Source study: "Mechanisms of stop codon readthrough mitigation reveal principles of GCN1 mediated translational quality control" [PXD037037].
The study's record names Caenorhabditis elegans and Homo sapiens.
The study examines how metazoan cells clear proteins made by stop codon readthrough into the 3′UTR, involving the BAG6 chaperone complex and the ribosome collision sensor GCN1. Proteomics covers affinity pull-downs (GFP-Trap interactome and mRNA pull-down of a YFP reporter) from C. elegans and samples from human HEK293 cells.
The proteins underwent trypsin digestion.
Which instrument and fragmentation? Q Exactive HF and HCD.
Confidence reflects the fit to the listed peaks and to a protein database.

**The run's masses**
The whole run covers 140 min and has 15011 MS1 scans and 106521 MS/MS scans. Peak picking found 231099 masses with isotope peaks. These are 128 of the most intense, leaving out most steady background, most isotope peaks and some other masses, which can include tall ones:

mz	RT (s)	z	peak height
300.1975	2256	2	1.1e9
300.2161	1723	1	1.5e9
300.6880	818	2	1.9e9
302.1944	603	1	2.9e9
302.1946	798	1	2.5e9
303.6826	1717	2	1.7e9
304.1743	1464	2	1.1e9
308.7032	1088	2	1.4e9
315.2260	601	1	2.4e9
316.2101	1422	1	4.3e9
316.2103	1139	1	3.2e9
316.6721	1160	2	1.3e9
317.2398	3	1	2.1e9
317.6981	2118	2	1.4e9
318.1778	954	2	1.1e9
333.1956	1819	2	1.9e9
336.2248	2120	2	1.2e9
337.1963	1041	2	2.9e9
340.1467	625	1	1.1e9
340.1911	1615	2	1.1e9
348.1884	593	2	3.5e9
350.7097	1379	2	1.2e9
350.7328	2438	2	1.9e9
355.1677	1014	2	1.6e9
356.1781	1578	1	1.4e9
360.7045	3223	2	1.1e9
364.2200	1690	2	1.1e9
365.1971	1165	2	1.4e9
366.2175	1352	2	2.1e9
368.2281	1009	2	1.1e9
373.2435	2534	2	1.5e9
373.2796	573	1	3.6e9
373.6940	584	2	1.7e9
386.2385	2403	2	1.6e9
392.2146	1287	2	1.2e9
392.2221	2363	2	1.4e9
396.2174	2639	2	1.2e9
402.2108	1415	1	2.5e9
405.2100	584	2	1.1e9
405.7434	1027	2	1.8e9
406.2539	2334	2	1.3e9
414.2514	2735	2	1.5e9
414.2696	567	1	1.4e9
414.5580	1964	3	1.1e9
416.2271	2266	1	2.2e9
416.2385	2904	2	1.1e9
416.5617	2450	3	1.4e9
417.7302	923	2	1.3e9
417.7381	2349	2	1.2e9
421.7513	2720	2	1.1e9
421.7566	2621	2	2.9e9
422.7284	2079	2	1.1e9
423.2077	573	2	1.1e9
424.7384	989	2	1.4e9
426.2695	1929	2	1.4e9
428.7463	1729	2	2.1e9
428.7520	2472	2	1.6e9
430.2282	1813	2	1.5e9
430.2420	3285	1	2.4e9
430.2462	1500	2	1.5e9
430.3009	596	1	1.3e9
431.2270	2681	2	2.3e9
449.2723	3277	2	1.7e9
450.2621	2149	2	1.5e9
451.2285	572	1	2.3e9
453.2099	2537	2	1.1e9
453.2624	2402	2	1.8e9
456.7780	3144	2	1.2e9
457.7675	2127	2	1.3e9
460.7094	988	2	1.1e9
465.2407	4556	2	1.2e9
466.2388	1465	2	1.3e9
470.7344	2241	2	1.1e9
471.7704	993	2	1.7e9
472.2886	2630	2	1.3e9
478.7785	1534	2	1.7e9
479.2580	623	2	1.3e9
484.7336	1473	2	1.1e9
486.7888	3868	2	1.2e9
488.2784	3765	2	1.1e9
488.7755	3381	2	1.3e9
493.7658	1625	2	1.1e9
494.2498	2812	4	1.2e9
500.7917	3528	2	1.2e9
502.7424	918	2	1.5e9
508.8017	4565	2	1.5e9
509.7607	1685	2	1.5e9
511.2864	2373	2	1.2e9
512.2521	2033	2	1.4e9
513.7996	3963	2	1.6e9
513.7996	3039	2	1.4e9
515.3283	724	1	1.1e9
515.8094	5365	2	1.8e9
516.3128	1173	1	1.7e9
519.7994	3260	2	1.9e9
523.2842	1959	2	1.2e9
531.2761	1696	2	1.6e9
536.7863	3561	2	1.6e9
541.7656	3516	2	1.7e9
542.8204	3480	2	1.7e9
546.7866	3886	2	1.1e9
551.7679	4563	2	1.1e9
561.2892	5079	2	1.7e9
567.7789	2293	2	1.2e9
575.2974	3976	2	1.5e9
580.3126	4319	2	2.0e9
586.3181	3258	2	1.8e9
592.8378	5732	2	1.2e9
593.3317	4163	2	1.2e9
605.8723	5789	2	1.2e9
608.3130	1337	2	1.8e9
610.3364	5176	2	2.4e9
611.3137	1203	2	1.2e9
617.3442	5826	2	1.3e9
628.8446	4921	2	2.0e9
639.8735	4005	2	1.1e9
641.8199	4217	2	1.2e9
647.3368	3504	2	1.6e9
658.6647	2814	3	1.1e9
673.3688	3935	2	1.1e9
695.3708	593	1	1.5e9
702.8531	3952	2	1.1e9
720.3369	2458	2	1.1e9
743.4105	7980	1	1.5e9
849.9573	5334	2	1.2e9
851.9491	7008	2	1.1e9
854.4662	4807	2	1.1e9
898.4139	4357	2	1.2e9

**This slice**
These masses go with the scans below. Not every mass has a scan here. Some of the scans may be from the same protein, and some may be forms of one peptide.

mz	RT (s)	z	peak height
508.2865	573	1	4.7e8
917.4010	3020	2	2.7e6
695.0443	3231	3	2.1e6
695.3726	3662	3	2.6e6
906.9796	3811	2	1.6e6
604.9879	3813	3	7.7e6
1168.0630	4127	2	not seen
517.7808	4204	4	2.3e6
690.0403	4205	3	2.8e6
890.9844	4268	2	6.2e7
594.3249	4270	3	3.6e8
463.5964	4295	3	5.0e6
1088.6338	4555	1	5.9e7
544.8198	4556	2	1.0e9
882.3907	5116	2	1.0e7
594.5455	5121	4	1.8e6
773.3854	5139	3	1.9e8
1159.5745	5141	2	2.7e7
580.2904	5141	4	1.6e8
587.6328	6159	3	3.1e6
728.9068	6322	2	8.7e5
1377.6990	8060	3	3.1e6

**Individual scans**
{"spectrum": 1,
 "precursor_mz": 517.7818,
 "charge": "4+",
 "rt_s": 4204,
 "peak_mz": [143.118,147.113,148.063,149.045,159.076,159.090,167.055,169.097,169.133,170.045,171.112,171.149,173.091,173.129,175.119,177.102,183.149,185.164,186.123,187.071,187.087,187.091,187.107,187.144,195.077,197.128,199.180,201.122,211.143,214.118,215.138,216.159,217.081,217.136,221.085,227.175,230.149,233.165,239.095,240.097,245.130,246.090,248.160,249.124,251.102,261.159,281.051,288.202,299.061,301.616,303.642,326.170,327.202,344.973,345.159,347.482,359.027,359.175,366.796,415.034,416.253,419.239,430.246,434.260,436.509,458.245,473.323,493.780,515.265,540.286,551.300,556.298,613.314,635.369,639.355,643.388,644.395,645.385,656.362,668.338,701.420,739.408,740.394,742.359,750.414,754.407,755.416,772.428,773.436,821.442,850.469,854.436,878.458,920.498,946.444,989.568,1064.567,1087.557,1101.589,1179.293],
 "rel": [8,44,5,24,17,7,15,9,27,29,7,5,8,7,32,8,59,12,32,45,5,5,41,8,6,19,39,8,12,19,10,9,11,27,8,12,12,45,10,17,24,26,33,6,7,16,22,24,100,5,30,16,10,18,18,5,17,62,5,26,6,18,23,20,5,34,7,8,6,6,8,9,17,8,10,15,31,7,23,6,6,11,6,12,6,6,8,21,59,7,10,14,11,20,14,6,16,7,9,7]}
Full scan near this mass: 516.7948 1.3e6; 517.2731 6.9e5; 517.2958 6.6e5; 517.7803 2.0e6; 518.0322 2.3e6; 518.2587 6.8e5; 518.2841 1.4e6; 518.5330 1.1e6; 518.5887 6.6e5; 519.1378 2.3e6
Labelled peaks: {"y1": 147.113, "a2": 217.136, "y2-H2O": 230.149, "b2": 245.130, "y2": 248.160, "int. PID": 326.170, "int. NVI": 327.202, "int. MNV": 345.159, "b3": 359.175, "y3-H2O": 416.253, "a4": 430.246, "y3": 434.260, "b4": 458.245, "y8++": 493.780, "y9++": 551.300, "y5": 644.395, "y11++": 656.362, "int. PIDERG": 668.338, "y6": 701.420, "y13-H2O++": 740.394, "b8": 854.436, "y9": 1101.589}
Match: IMNVIGEPIDERGPIK[Carboxymethyl]TK (prob. 75%)
Source protein: ATP synthase F(1) complex subunit beta, mitochondrial (ATP5F1B, P06576, Homo sapiens), if the peptide is right

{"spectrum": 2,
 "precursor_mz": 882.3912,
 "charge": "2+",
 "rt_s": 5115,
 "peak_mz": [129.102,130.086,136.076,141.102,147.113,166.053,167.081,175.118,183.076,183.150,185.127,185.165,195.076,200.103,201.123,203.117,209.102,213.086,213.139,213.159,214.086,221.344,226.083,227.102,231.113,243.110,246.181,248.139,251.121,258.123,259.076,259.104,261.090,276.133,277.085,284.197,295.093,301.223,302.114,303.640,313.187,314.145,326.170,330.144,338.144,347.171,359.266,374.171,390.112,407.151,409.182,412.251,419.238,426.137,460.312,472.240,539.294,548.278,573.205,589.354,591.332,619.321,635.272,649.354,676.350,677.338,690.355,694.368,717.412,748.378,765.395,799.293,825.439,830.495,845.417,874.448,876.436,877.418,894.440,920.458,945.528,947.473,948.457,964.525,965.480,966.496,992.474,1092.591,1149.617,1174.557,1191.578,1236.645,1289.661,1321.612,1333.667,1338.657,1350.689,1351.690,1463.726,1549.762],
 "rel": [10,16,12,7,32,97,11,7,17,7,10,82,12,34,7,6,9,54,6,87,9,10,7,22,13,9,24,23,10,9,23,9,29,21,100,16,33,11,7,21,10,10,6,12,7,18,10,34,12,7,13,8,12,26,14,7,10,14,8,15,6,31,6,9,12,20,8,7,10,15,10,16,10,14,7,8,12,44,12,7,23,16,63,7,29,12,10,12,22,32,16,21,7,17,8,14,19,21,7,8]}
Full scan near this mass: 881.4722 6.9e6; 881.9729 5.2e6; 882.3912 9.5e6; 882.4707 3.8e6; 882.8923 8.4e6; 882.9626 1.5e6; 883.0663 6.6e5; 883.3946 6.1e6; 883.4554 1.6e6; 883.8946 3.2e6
Labelled peaks: {"y1": 166.053, "a2": 248.139, "b2-H2O": 258.123, "b2-NH3": 259.104, "b2": 276.133, "y2-H2O": 277.085, "y2": 295.093, "b3-NH3": 330.144, "int. HAE": 338.144, "b3": 347.171, "int. PEF": 374.171, "int. HAEA": 409.182, "int. APIH": 419.238, "y3": 426.137, "b5-H2O": 539.294, "int. PIHAE": 548.278, "y4": 573.205, "int. PIHAEA": 619.321, "b6-H2O": 676.350, "b6-NH3": 677.338, "b6": 694.368, "b7-NH3": 748.378, "b7": 765.395, "y6": 799.293, "b8-H2O": 876.436, "b8-NH3": 877.418, "b8": 894.440, "b9-H2O": 947.473, "b9-NH3": 948.457, "b9": 965.480, "b11-NH3": 1174.557, "b11": 1191.578, "b12-NH3": 1321.612, "b12": 1338.657}
Match: QFAPIHAEAPEFMEM[Oxidation] (prob. 98%)
Source protein: ATP synthase F(1) complex subunit beta, mitochondrial (ATP5F1B, P06576, Homo sapiens)

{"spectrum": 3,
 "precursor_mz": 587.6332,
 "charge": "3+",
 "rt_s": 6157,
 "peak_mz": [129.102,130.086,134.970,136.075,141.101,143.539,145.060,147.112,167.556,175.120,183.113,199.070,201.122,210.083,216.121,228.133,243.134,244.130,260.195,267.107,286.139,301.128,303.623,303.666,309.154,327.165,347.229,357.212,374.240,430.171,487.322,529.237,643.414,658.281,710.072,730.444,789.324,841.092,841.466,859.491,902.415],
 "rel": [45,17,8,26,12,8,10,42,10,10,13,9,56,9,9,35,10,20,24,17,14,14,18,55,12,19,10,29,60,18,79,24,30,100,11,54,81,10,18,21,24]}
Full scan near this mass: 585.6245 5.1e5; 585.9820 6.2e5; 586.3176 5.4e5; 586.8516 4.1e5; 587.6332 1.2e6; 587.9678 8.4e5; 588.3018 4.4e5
Labelled peaks: {"y1-H2O": 129.102, "y1-NH3": 130.086, "immonium Y": 136.075, "int. SG": 145.060, "y1": 147.112, "a2": 201.122, "int. IN": 228.133, "int. IE": 243.134, "int. SGV": 244.130, "y2": 260.195, "int. HE": 267.107, "int. YH": 301.128, "y3-NH3": 357.212, "y3": 374.240, "int. YHE": 430.171, "y4": 487.322, "b4": 529.237, "y6": 643.414, "b5": 658.281, "y7": 730.444, "b6": 789.324, "y8-H2O": 841.466, "y8": 859.491, "b7": 902.415}
Match: DLYHEMIESGVINLK (prob. 99%)
Source protein: ATP synthase F(1) complex subunit beta, mitochondrial (ATP5F1B, P06576, Homo sapiens)

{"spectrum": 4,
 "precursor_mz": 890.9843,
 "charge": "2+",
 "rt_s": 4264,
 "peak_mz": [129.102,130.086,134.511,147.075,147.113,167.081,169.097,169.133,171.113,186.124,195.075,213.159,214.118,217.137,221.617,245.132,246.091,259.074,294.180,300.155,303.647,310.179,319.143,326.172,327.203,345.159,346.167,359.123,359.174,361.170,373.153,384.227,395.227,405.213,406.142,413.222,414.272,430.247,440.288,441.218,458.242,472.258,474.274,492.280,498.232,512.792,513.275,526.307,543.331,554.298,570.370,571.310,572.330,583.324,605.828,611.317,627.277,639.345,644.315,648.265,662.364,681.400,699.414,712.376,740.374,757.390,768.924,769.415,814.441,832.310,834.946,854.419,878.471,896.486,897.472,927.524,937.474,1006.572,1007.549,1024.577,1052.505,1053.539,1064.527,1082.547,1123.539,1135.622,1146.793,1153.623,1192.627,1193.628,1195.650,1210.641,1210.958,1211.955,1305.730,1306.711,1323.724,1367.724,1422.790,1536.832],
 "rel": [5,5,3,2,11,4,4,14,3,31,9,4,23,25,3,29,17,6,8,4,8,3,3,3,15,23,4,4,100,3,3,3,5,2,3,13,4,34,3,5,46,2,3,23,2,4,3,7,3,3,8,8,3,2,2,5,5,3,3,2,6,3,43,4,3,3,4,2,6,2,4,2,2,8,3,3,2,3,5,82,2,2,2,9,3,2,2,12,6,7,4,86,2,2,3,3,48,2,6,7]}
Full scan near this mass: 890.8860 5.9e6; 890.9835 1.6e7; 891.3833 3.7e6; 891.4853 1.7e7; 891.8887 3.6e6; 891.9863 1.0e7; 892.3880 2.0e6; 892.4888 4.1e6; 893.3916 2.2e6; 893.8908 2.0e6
Labelled peaks: {"y1-H2O": 129.102, "y1-NH3": 130.086, "y1": 147.113, "int. IG": 171.113, "int. NV-CO": 186.124, "int. VI": 213.159, "int. NV": 214.118, "a2": 217.137, "b2": 245.132, "int. MN": 246.091, "int. IGE": 300.155, "int. PID": 326.172, "int. NVI": 327.203, "int. MNV": 345.159, "b3": 359.174, "int. NVIG": 384.227, "y4": 414.272, "a4": 430.247, "b4-NH3": 441.218, "b4": 458.242, "y9++": 512.792, "b5-NH3": 554.298, "y5": 570.370, "y11++": 605.828, "b6-NH3": 611.317, "y12++": 662.364, "y6-H2O": 681.400, "y6": 699.414, "b7": 757.390, "y14++": 768.924, "y7": 814.441, "y8": 927.524, "y9-H2O": 1006.572, "y9-NH3": 1007.549, "y9": 1024.577, "b10": 1082.547, "y10": 1153.623, "y11-H2O": 1192.627, "y11-H2O isotope": 1193.628, "y11": 1210.641, "y12": 1323.724, "y13": 1422.790, "y14": 1536.832}
Match: IMNVIGEPIDERGPIK (prob. 99%)
Source protein: ATP synthase F(1) complex subunit beta, mitochondrial (ATP5F1B, P06576, Homo sapiens)

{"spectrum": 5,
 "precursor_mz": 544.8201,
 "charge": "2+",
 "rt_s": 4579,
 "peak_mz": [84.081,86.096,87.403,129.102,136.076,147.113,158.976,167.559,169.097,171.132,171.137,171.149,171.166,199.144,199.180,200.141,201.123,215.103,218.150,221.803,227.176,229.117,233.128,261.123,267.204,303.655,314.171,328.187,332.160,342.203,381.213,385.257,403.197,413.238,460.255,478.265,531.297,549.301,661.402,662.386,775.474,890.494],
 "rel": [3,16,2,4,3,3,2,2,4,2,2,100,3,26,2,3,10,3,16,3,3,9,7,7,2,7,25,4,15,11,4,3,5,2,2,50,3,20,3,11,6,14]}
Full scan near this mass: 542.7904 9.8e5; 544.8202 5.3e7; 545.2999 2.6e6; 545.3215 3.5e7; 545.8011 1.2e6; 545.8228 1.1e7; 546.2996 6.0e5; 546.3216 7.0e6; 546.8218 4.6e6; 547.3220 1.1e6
Labelled peaks: {"immonium K-NH3": 84.081, "immonium L/I": 86.096, "y1-H2O": 129.102, "immonium Y": 136.076, "y1": 147.113, "int. AP": 169.097, "a2": 171.149, "b2": 199.144, "int. LL-CO": 199.180, "y2-NH3": 201.123, "int. VD": 215.103, "y2": 218.150, "int. LL": 227.176, "int. DL": 229.117, "int. PY-CO": 233.128, "int. PY": 261.123, "b3": 314.171, "int. VDL": 328.187, "int. APY": 332.160, "int. DLL": 342.203, "y3": 381.213, "int. APYA": 403.197, "int. DLLA": 413.238, "y4-H2O": 460.255, "y4": 478.265, "y5": 549.301, "y6": 662.386, "y7": 775.474, "y8": 890.494}
Match: VVDLLAPYAK (prob. 99%)
Source protein: ATP synthase F(1) complex subunit beta, mitochondrial (ATP5F1B, P06576, Homo sapiens) (or a close relative)

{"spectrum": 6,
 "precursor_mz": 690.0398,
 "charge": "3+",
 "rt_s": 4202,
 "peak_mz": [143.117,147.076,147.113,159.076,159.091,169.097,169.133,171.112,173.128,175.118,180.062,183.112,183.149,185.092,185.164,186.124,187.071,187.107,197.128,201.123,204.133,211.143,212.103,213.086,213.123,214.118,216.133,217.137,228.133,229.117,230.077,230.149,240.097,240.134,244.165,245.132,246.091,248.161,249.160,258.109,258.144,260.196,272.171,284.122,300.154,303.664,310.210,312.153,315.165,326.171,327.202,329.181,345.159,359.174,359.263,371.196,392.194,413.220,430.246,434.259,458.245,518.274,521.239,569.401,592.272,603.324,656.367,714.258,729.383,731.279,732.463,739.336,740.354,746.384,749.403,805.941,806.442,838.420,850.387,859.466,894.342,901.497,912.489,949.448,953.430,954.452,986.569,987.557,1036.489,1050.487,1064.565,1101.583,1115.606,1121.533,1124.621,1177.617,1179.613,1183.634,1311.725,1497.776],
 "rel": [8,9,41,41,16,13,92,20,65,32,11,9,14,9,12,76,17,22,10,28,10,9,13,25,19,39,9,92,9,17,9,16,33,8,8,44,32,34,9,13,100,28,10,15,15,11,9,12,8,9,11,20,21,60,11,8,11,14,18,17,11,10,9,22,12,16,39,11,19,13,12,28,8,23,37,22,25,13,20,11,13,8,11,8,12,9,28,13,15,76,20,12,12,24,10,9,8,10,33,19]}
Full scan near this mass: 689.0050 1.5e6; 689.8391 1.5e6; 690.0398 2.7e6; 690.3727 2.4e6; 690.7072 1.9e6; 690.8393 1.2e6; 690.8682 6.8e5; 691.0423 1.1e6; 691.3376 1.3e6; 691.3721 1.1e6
Compared with scan 4, this peptide measures about 287.14 Da heavier. The peaks in common include that scan's b2, b3, b4 and y1. Moved by the same mass, divided by the ion's charge: scan 4's y6 to 986.569 (y8 here), y7 to 1101.583 (y9 here), y9 to 1311.725 (y11 here), y9++ to 656.367 (y11++ here), y11 to 1497.776 (y13 here).
Labelled peaks: {"y1": 147.113, "a2": 217.137, "y2-H2O": 230.149, "b2": 245.132, "y2": 248.161, "int. GEP": 284.122, "int. IGE": 300.154, "int. PID": 326.171, "int. NVI": 327.202, "int. MNV": 345.159, "b3": 359.174, "a4": 430.246, "y3": 434.259, "b4": 458.245, "y11++": 656.367, "b7-NH3": 740.354, "y13++": 749.403, "y14++": 805.941, "y14++ isotope": 806.442, "y16++": 912.489, "y8": 986.569, "y9": 1101.583, "y11": 1311.725, "y13": 1497.776}
Match: IMNVIGEPIDERGPIK[Carboxymethyl]TK (prob. 75%)
Source protein: ATP synthase F(1) complex subunit beta, mitochondrial (ATP5F1B, P06576, Homo sapiens), if the peptide is right

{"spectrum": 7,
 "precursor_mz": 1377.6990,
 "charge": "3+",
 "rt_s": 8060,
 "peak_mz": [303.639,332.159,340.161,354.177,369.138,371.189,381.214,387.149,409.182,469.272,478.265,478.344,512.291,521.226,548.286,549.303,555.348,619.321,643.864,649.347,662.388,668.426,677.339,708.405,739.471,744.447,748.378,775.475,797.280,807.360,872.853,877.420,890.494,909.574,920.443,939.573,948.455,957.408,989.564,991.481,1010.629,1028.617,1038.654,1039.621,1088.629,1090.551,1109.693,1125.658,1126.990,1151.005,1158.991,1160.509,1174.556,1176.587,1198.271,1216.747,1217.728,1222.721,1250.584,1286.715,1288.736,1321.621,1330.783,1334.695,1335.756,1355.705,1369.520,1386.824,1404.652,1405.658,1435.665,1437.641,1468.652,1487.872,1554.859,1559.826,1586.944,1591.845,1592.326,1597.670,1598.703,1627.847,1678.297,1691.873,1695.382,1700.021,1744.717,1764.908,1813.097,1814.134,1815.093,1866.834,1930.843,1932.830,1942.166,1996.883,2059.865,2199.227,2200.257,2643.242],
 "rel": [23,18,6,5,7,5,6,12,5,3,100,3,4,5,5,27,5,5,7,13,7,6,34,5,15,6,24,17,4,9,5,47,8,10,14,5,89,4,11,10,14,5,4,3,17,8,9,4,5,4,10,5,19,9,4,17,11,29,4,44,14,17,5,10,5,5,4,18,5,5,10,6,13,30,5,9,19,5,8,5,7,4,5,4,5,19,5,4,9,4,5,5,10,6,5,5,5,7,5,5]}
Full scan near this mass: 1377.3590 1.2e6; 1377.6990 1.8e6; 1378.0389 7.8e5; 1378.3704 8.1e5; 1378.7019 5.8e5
Relative to scan 5, this peptide measures about 3042.45 Da heavier. The peaks in common include that scan's y3, y4, y5, y6, y7 and y8.
Labelled peaks: {"int. APY": 332.159, "int. EQE-H2O": 369.138, "int. QEI": 371.189, "y3": 381.214, "int. EQE": 387.149, "int. HAEA": 409.182, "y4": 478.265, "y5": 549.303, "int. PIHAEA": 619.321, "y6": 662.388, "b6-H2O": 677.339, "y14++": 744.447, "b7-H2O": 748.378, "y7": 775.475, "b8-H2O": 877.420, "y8": 890.494, "b9-H2O": 948.455, "y9": 989.564, "y10": 1088.629, "b20-H2O++": 1151.005, "b11-H2O": 1174.556, "y11": 1216.747, "b12-H2O": 1321.621, "y36+++": 1334.695, "y13": 1386.824, "y14": 1487.872, "y15": 1586.944, "y16": 1700.021, "y17": 1813.097, "b17": 1932.830, "y18": 1942.166, "y20": 2199.227}
Match: Q[Deamidated]FAPIHAEAPEFMEM[Oxidation]SVEQEILVTGIKVVDLLAPYAK (prob. 60%); else QFAPIHAEAPEFM[Oxidation]EMSVEQEILVTGIKVVDLLAPYAK selected as M+1 (prob. 15%); else QFAPIHAEAPEFMEM[Oxidation]SVEQEILVTGIKVVDLLAPYAK selected as M+1 (prob. 5%)
Source protein: ATP synthase F(1) complex subunit beta, mitochondrial (ATP5F1B, P06576, Homo sapiens)

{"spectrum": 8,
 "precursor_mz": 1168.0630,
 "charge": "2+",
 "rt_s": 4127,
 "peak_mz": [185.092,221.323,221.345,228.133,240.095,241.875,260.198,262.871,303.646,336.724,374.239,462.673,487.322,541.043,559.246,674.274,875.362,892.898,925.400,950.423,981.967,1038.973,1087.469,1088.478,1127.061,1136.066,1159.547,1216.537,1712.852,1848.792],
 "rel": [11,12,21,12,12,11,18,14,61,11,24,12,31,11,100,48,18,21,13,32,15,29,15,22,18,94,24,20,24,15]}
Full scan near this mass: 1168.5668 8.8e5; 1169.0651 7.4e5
Compared with scan 3, the neutral mass is about 574.23 Da heavier. Shared peaks include that scan's y2, y3 and y4.
Labelled peaks: {"int. IN": 228.133, "y2": 260.198, "y3": 374.239, "y4": 487.322, "b5": 559.246, "b6": 674.274, "b15++": 875.362, "b8": 950.423, "b9": 1087.469, "precursor-CH4SO++": 1136.066, "precursor-NH3++": 1159.547, "b10": 1216.537, "b16": 1848.792}
Match: TREGN[Deamidated]DLYHEM[Oxidation]IESGVINLK (prob. 90%)
Source protein: ATP synthase F(1) complex subunit beta, mitochondrial (ATP5F1B, P06576, Homo sapiens)

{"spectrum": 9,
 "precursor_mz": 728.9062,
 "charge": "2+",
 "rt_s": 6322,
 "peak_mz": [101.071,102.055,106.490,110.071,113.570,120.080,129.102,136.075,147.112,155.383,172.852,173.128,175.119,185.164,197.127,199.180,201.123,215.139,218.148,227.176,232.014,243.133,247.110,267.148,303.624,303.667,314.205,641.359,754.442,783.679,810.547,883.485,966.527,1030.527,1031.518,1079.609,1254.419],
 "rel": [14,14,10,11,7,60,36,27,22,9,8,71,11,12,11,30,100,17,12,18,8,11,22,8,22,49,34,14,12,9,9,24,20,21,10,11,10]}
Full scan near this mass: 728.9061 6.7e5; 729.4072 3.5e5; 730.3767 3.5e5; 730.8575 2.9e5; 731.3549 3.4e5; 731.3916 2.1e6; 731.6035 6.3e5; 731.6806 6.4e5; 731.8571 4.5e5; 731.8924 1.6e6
Labelled peaks: {"immonium E": 102.055, "y1-H2O": 129.102, "y1": 147.112, "a2": 173.128, "b2": 201.123, "y2": 218.148, "b3": 314.205, "y6": 641.359, "y7": 754.442, "y8": 883.485, "y9-CH4SO": 966.527, "y9": 1030.527, "y10-CH4SO": 1079.609}
Match: TVLIM[Oxidation]ELIN[Ammonia-loss]NVAK (prob. 35%); else TVLIM[Oxidation]ELINN[Ammonia-loss]VAK (prob. 35%)
Source protein: ATP synthase F(1) complex subunit beta, mitochondrial (ATP5F1B, P06576, Homo sapiens) (or a close relative), if the peptide is right

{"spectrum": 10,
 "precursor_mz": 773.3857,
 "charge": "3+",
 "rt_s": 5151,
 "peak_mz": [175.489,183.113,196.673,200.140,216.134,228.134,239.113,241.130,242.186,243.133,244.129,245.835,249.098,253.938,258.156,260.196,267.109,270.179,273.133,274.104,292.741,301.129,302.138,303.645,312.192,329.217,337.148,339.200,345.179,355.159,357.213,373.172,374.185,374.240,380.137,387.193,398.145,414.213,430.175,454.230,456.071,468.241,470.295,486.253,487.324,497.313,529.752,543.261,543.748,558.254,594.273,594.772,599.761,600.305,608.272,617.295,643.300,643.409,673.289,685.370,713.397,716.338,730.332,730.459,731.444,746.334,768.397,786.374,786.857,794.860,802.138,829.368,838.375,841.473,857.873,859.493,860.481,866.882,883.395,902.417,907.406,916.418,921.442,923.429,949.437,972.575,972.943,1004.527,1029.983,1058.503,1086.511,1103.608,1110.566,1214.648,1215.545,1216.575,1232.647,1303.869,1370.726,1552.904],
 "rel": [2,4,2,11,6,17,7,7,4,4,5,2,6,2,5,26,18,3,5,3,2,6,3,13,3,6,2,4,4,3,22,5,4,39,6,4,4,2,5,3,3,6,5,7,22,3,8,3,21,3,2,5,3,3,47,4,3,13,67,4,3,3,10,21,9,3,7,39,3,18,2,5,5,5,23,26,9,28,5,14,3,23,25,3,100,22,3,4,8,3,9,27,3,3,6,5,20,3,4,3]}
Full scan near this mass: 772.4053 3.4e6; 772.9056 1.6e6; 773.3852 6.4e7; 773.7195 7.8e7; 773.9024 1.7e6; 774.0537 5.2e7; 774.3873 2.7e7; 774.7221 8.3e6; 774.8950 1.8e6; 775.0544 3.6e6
Relative to scan 3, the neutral mass is about 557.26 Da heavier. The peaks in common include that scan's y2, y3, y4, y6, y7 and y8. Shifted by that mass: scan 3's b4 to 1086.511 (b9 here), b5 to 1215.545 (b10 here).
Labelled peaks: {"int. IN-CO": 200.140, "int. IN": 228.134, "int. HE-CO": 239.113, "b2-NH3": 241.130, "y2-H2O": 242.186, "int. IE": 243.133, "int. SGV": 244.129, "int. HE-H2O": 249.098, "b2": 258.156, "y2": 260.196, "int. HE": 267.109, "int. GVI": 270.179, "int. YH-CO": 273.133, "int. ESG": 274.104, "int. YH": 301.129, "b6++": 337.148, "y3-NH3": 357.213, "int. ESGV": 373.172, "y3": 374.240, "b3": 387.193, "int. LYH": 414.213, "int. YHE": 430.175, "y4-NH3": 470.295, "y4": 487.324, "b9++": 543.748, "b5": 558.254, "b10-NH3++": 599.761, "b10++": 608.272, "y6": 643.409, "b6": 673.289, "y12++": 685.370, "b12++": 730.332, "y7": 730.459, "b7": 786.374, "b13++": 794.860, "b14-H2O++": 829.368, "b14++": 838.375, "y8-H2O": 841.473, "b15-H2O++": 857.873, "y8": 859.493, "b15++": 866.882, "b16-H2O++": 907.406, "b16++": 916.418, "a8": 921.442, "b8": 949.437, "y9": 972.575, "b17++": 972.943, "b18++": 1029.983, "a9": 1058.503, "b9": 1086.511, "y10": 1103.608, "y11-H2O": 1214.648, "b10": 1215.545, "y11": 1232.647}
Match: TREGNDLYHEMIESGVINLK (prob. 99%)
Source protein: ATP synthase F(1) complex subunit beta, mitochondrial (ATP5F1B, P06576, Homo sapiens)

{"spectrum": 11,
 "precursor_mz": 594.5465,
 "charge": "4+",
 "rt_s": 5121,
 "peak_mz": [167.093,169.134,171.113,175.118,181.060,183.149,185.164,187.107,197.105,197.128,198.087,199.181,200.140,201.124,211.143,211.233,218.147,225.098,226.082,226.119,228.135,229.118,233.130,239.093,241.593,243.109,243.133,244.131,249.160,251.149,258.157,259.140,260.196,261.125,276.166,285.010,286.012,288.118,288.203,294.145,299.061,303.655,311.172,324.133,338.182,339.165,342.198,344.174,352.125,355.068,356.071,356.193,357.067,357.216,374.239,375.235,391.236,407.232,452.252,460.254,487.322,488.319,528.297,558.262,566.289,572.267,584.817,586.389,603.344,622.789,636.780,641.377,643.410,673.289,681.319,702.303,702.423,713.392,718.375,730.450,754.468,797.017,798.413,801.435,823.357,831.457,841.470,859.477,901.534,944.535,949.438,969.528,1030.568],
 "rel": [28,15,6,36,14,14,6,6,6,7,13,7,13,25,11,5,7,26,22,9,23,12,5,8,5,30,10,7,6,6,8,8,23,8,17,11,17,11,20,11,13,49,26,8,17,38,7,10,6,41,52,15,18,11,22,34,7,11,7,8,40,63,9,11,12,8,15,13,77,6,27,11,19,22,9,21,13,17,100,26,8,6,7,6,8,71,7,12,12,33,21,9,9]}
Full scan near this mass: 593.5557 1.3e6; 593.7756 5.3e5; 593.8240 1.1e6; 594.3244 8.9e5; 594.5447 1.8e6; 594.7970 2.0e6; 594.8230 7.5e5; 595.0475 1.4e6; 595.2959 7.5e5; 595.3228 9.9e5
Against scan 10, this peptide measures about 57.02 Da heavier. Recurring here: scan 10's b6, b8, y2, y3, y4, y6, y7 and y8. Shifted by that mass, divided by the ion's charge: scan 10's b9++ to 572.267, b10++ to 636.780, b13++ to 823.357.
Labelled peaks: {"b2": 258.157, "y2": 260.196, "y3-NH3": 357.216, "y3": 374.239, "y4": 487.322, "b5": 558.262, "b9++": 572.267, "y5": 586.389, "b10++": 636.780, "y6": 643.410, "b6": 673.289, "b11++": 702.303, "y7": 730.450, "b13++": 823.357, "y8-H2O": 841.470, "y8": 859.477, "b8": 949.438}
Match: TREGNDLYH[Carbamidomethyl]EMIESGVINLK (prob. 70%)
Source protein: ATP synthase F(1) complex subunit beta, mitochondrial (ATP5F1B, P06576, Homo sapiens), if the peptide is right

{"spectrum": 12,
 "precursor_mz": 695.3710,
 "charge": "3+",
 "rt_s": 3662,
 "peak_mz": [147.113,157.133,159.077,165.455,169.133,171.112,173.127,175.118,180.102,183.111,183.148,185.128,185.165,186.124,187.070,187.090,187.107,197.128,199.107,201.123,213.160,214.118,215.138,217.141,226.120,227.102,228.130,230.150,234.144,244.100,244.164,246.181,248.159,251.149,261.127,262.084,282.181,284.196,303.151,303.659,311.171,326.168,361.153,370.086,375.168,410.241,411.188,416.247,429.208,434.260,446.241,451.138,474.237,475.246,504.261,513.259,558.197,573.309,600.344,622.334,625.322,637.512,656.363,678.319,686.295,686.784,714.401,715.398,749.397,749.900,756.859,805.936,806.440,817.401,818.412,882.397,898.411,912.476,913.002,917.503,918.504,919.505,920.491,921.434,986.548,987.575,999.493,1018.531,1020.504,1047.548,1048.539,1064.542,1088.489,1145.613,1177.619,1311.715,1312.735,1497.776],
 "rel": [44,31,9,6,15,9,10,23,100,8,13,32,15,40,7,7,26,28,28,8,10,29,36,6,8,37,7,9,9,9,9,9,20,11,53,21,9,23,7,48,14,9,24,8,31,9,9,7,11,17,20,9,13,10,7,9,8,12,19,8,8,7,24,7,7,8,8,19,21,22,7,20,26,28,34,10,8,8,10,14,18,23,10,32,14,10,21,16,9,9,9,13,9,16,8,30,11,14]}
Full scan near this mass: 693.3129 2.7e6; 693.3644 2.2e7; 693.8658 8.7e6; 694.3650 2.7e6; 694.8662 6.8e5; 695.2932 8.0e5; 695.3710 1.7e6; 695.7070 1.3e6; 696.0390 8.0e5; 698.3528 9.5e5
Labelled peaks: {"y1": 147.113, "b2-CH4SO": 197.128, "y2-H2O": 230.150, "y2": 248.159, "b2": 261.127, "b3-CH4SO": 311.171, "int. PID": 326.168, "int. M[Oxidation]NV": 361.153, "b3": 375.168, "b4-CH4SO": 410.241, "y3-H2O": 416.247, "y3": 434.260, "a4": 446.241, "b4": 474.237, "y11++": 656.363, "y13++": 749.397, "y13++ isotope": 749.900, "y14++": 805.936, "b8-CH4SO": 806.440, "b15-NH3++": 817.401, "y8": 986.548, "y11": 1311.715, "y13": 1497.776}
Match: IM[Oxidation]NVIGEPIDERGPIK[Carboxymethyl]TK (prob. 75%)
Source protein: ATP synthase F(1) complex subunit beta, mitochondrial (ATP5F1B, P06576, Homo sapiens), if the peptide is right

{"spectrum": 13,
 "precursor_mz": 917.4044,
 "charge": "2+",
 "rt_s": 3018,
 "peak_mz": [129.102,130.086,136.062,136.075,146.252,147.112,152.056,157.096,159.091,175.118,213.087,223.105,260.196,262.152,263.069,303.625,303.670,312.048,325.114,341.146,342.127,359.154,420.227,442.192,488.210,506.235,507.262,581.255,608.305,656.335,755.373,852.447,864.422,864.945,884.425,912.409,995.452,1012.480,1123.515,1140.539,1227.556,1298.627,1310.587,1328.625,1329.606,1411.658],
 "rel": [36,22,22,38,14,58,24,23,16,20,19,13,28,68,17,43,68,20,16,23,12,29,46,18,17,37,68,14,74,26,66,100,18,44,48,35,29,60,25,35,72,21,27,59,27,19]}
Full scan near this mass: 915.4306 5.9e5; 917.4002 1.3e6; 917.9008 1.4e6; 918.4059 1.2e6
Labelled peaks: {"a2": 129.102, "y1-NH3": 130.086, "y1": 147.112, "b2": 157.096, "y2": 260.196, "int. DM[Oxidation]": 263.069, "b4-H2O": 341.146, "b4": 359.154, "y3": 420.227, "b5-CH4SO": 442.192, "y4": 507.262, "y5": 608.305, "y6": 755.373, "y7": 884.425, "y8-NH3": 995.452, "y8": 1012.480, "y9-NH3": 1123.515, "y9": 1140.539, "y10": 1227.556, "y11-H2O": 1310.587, "y11": 1328.625, "y12-CH4SO": 1411.658}
Match: VGSDM[Oxidation]TSQQEFTSC[Carbamidomethyl]LK (prob. 99%)
Source protein: Peroxisomal biogenesis factor 19 (PEX19, P40855, Homo sapiens)

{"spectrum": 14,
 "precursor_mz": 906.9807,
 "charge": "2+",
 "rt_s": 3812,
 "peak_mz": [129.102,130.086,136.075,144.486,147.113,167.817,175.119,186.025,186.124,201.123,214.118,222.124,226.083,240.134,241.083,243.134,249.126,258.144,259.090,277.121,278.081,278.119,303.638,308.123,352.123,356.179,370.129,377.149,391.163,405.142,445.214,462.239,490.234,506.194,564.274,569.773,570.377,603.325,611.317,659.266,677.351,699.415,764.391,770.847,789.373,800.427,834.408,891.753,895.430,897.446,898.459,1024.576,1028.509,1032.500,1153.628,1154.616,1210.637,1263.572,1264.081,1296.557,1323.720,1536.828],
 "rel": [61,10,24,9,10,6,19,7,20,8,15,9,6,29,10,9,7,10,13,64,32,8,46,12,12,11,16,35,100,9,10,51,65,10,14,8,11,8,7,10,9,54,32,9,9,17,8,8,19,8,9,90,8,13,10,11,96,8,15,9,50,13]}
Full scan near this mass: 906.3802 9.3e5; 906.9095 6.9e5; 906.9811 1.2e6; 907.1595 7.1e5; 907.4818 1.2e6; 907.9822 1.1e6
Against scan 4, this peptide measures about 31.99 Da heavier. The peaks in common include scan 4's y1, y5, y6, y9, y10, y11, y12 and y14. Shifted by that mass: scan 4's b2 to 277.121, b3 to 391.163, b4 to 490.234, b7 to 789.373.
Labelled peaks: {"y1-H2O": 129.102, "y1-NH3": 130.086, "y1": 147.113, "int. NV-CO": 186.124, "int. NV": 214.118, "a2": 249.126, "b2": 277.121, "int. M[Dioxidation]N": 278.081, "int. M[Dioxidation]NV": 377.149, "b3": 391.163, "a4": 462.239, "b4": 490.234, "y5": 570.377, "b5": 603.325, "int. PIDER": 611.317, "y6": 699.415, "b7": 789.373, "precursor-NH3++": 898.459, "y9": 1024.576, "y10": 1153.628, "y11": 1210.637, "y12": 1323.720, "y14": 1536.828}
Match: IM[Dioxidation]NVIGEPIDERGPIK (prob. 90%)
Source protein: ATP synthase F(1) complex subunit beta, mitochondrial (ATP5F1B, P06576, Homo sapiens)

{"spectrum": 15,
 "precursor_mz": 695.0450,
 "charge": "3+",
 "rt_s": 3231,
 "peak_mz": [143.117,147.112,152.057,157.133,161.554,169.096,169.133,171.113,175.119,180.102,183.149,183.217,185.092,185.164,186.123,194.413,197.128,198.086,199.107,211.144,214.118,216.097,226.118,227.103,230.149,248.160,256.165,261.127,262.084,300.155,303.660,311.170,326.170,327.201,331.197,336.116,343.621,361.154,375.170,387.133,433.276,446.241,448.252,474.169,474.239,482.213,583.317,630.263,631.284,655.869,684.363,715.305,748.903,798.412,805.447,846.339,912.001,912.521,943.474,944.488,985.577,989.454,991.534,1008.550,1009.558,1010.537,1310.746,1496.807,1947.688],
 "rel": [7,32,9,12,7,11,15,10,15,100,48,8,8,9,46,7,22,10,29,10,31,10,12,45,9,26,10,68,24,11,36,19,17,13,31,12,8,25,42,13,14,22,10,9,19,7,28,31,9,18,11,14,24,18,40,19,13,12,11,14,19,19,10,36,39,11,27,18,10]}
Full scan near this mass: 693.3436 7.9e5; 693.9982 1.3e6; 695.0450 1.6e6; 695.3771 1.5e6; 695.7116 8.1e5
Labelled peaks: {"y1": 147.112, "b2-CH4SO": 197.128, "y2-H2O": 230.149, "y2": 248.160, "b2": 261.127, "int. IGE": 300.155, "b3-CH4SO": 311.170, "int. PID": 326.170, "int. NVI": 327.201, "int. M[Oxidation]NV": 361.154, "b3": 375.170, "y3": 433.276, "a4": 446.241, "b4": 474.239, "y11++": 655.869, "y13++": 748.903, "y14++": 805.447, "y16++": 912.001, "y8": 985.577, "y11": 1310.746, "y13": 1496.807}
Match: IM[Oxidation]NVIGEPIDERGPIK[Carbamidomethyl]TK (prob. 75%)
Source protein: ATP synthase F(1) complex subunit beta, mitochondrial (ATP5F1B, P06576, Homo sapiens), if the peptide is right

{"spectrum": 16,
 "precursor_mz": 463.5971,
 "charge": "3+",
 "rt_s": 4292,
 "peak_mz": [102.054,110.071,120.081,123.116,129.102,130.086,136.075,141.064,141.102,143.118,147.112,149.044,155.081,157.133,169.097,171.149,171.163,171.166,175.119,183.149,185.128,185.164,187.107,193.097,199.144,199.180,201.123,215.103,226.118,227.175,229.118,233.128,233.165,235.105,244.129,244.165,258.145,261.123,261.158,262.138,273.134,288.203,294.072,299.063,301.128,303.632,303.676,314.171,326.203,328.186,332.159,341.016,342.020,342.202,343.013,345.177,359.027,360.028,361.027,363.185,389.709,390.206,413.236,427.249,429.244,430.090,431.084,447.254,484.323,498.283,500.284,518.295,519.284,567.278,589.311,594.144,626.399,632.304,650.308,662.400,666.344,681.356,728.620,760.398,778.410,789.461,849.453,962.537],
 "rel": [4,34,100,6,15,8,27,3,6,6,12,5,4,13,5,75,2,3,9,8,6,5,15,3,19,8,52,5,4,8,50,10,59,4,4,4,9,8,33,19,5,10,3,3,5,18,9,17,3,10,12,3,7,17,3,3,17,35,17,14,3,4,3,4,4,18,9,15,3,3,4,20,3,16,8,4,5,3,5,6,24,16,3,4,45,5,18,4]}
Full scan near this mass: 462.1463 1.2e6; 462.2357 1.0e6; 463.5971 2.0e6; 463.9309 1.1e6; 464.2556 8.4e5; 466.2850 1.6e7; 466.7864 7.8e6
Compared with scan 5, this peptide measures about 300.14 Da heavier. Shared peaks include scan 5's b2, b3 and y1. Moved by the same mass: that scan's y2 to 518.295 (y5 here), y3 to 681.356 (y6 here), y4 to 778.410 (y7 here), y5 to 849.453 (y8 here), y6 to 962.537 (y9 here).
Labelled peaks: {"y1-H2O": 129.102, "y1-NH3": 130.086, "immonium Y": 136.075, "y1": 147.112, "a2": 171.149, "y2-NH3": 187.107, "b2": 199.144, "y3-NH3": 244.129, "y3": 261.158, "b3": 314.171, "int. VDL": 328.186, "int. APY": 332.159, "int. DLL": 342.202, "y7++": 389.709, "b4": 427.249, "y4-H2O": 429.244, "y4": 447.254, "y5": 518.295, "int. PYAK[Carboxymethyl]GG": 632.304, "y6": 681.356, "y7": 778.410, "y8": 849.453, "y9": 962.537}
Match: VVDLLAPYAK[Carboxymethyl]GGK (prob. 75%)
Source protein: ATP synthase F(1) complex subunit beta, mitochondrial (ATP5F1B, P06576, Homo sapiens) (or a close relative), if the peptide is right

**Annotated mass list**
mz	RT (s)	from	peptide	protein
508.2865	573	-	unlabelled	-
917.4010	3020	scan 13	VGSDM[Oxidation]TSQQEFTSC[Carbamidomethyl]LK	PEX19
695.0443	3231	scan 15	IM[Oxidation]NVIGEPIDERGPIK[Carbamidomethyl]TK (uncertain)	ATP5F1B, if the peptide is right
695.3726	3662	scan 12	IM[Oxidation]NVIGEPIDERGPIK[Carboxymethyl]TK (uncertain)	ATP5F1B, if the peptide is right
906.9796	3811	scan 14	IM[Dioxidation]NVIGEPIDERGPIK	ATP5F1B
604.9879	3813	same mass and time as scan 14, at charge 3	IM[Dioxidation]NVIGEPIDERGPIK	ATP5F1B
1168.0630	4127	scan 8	TREGN[Deamidated]DLYHEM[Oxidation]IESGVINLK	ATP5F1B
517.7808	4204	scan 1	IMNVIGEPIDERGPIK[Carboxymethyl]TK (uncertain)	ATP5F1B, if the peptide is right
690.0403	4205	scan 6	IMNVIGEPIDERGPIK[Carboxymethyl]TK (uncertain)	ATP5F1B, if the peptide is right
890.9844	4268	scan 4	IMNVIGEPIDERGPIK	ATP5F1B
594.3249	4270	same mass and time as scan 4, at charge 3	IMNVIGEPIDERGPIK	ATP5F1B
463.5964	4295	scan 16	VVDLLAPYAK[Carboxymethyl]GGK (uncertain)	ATP5F1B (or a close relative), if the peptide is right
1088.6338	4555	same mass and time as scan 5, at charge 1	VVDLLAPYAK	ATP5F1B (or a close relative)
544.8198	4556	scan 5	VVDLLAPYAK	ATP5F1B (or a close relative)
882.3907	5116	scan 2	QFAPIHAEAPEFMEM[Oxidation]	ATP5F1B
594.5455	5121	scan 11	TREGNDLYH[Carbamidomethyl]EMIESGVINLK (uncertain)	ATP5F1B, if the peptide is right
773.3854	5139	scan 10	TREGNDLYHEMIESGVINLK	ATP5F1B
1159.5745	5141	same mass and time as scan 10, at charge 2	TREGNDLYHEMIESGVINLK	ATP5F1B
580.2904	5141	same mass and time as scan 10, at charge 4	TREGNDLYHEMIESGVINLK	ATP5F1B
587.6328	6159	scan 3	DLYHEMIESGVINLK	ATP5F1B
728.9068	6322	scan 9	TVLIM[Oxidation]ELIN[Ammonia-loss]NVAK (only a guess)	ATP5F1B (or a close relative), if the peptide is right
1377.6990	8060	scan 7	Q[Deamidated]FAPIHAEAPEFMEM[Oxidation]SVEQEILVTGIKVVDLLAPYAK (modification uncertain)	ATP5F1B

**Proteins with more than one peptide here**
- Scans 2, 3, 4, 5, 7, 8, 10 and 14: 6 peptides of ATP synthase F(1) complex subunit beta, mitochondrial (ATP5F1B, P06576, Homo sapiens). These scans cover residues 144-159, 162-198 and 240-259 of its 529 residues. 1 of the peptides could also come from a close relative. Scans 1, 6, 9, 11, 12, 15 and 16 may belong here too.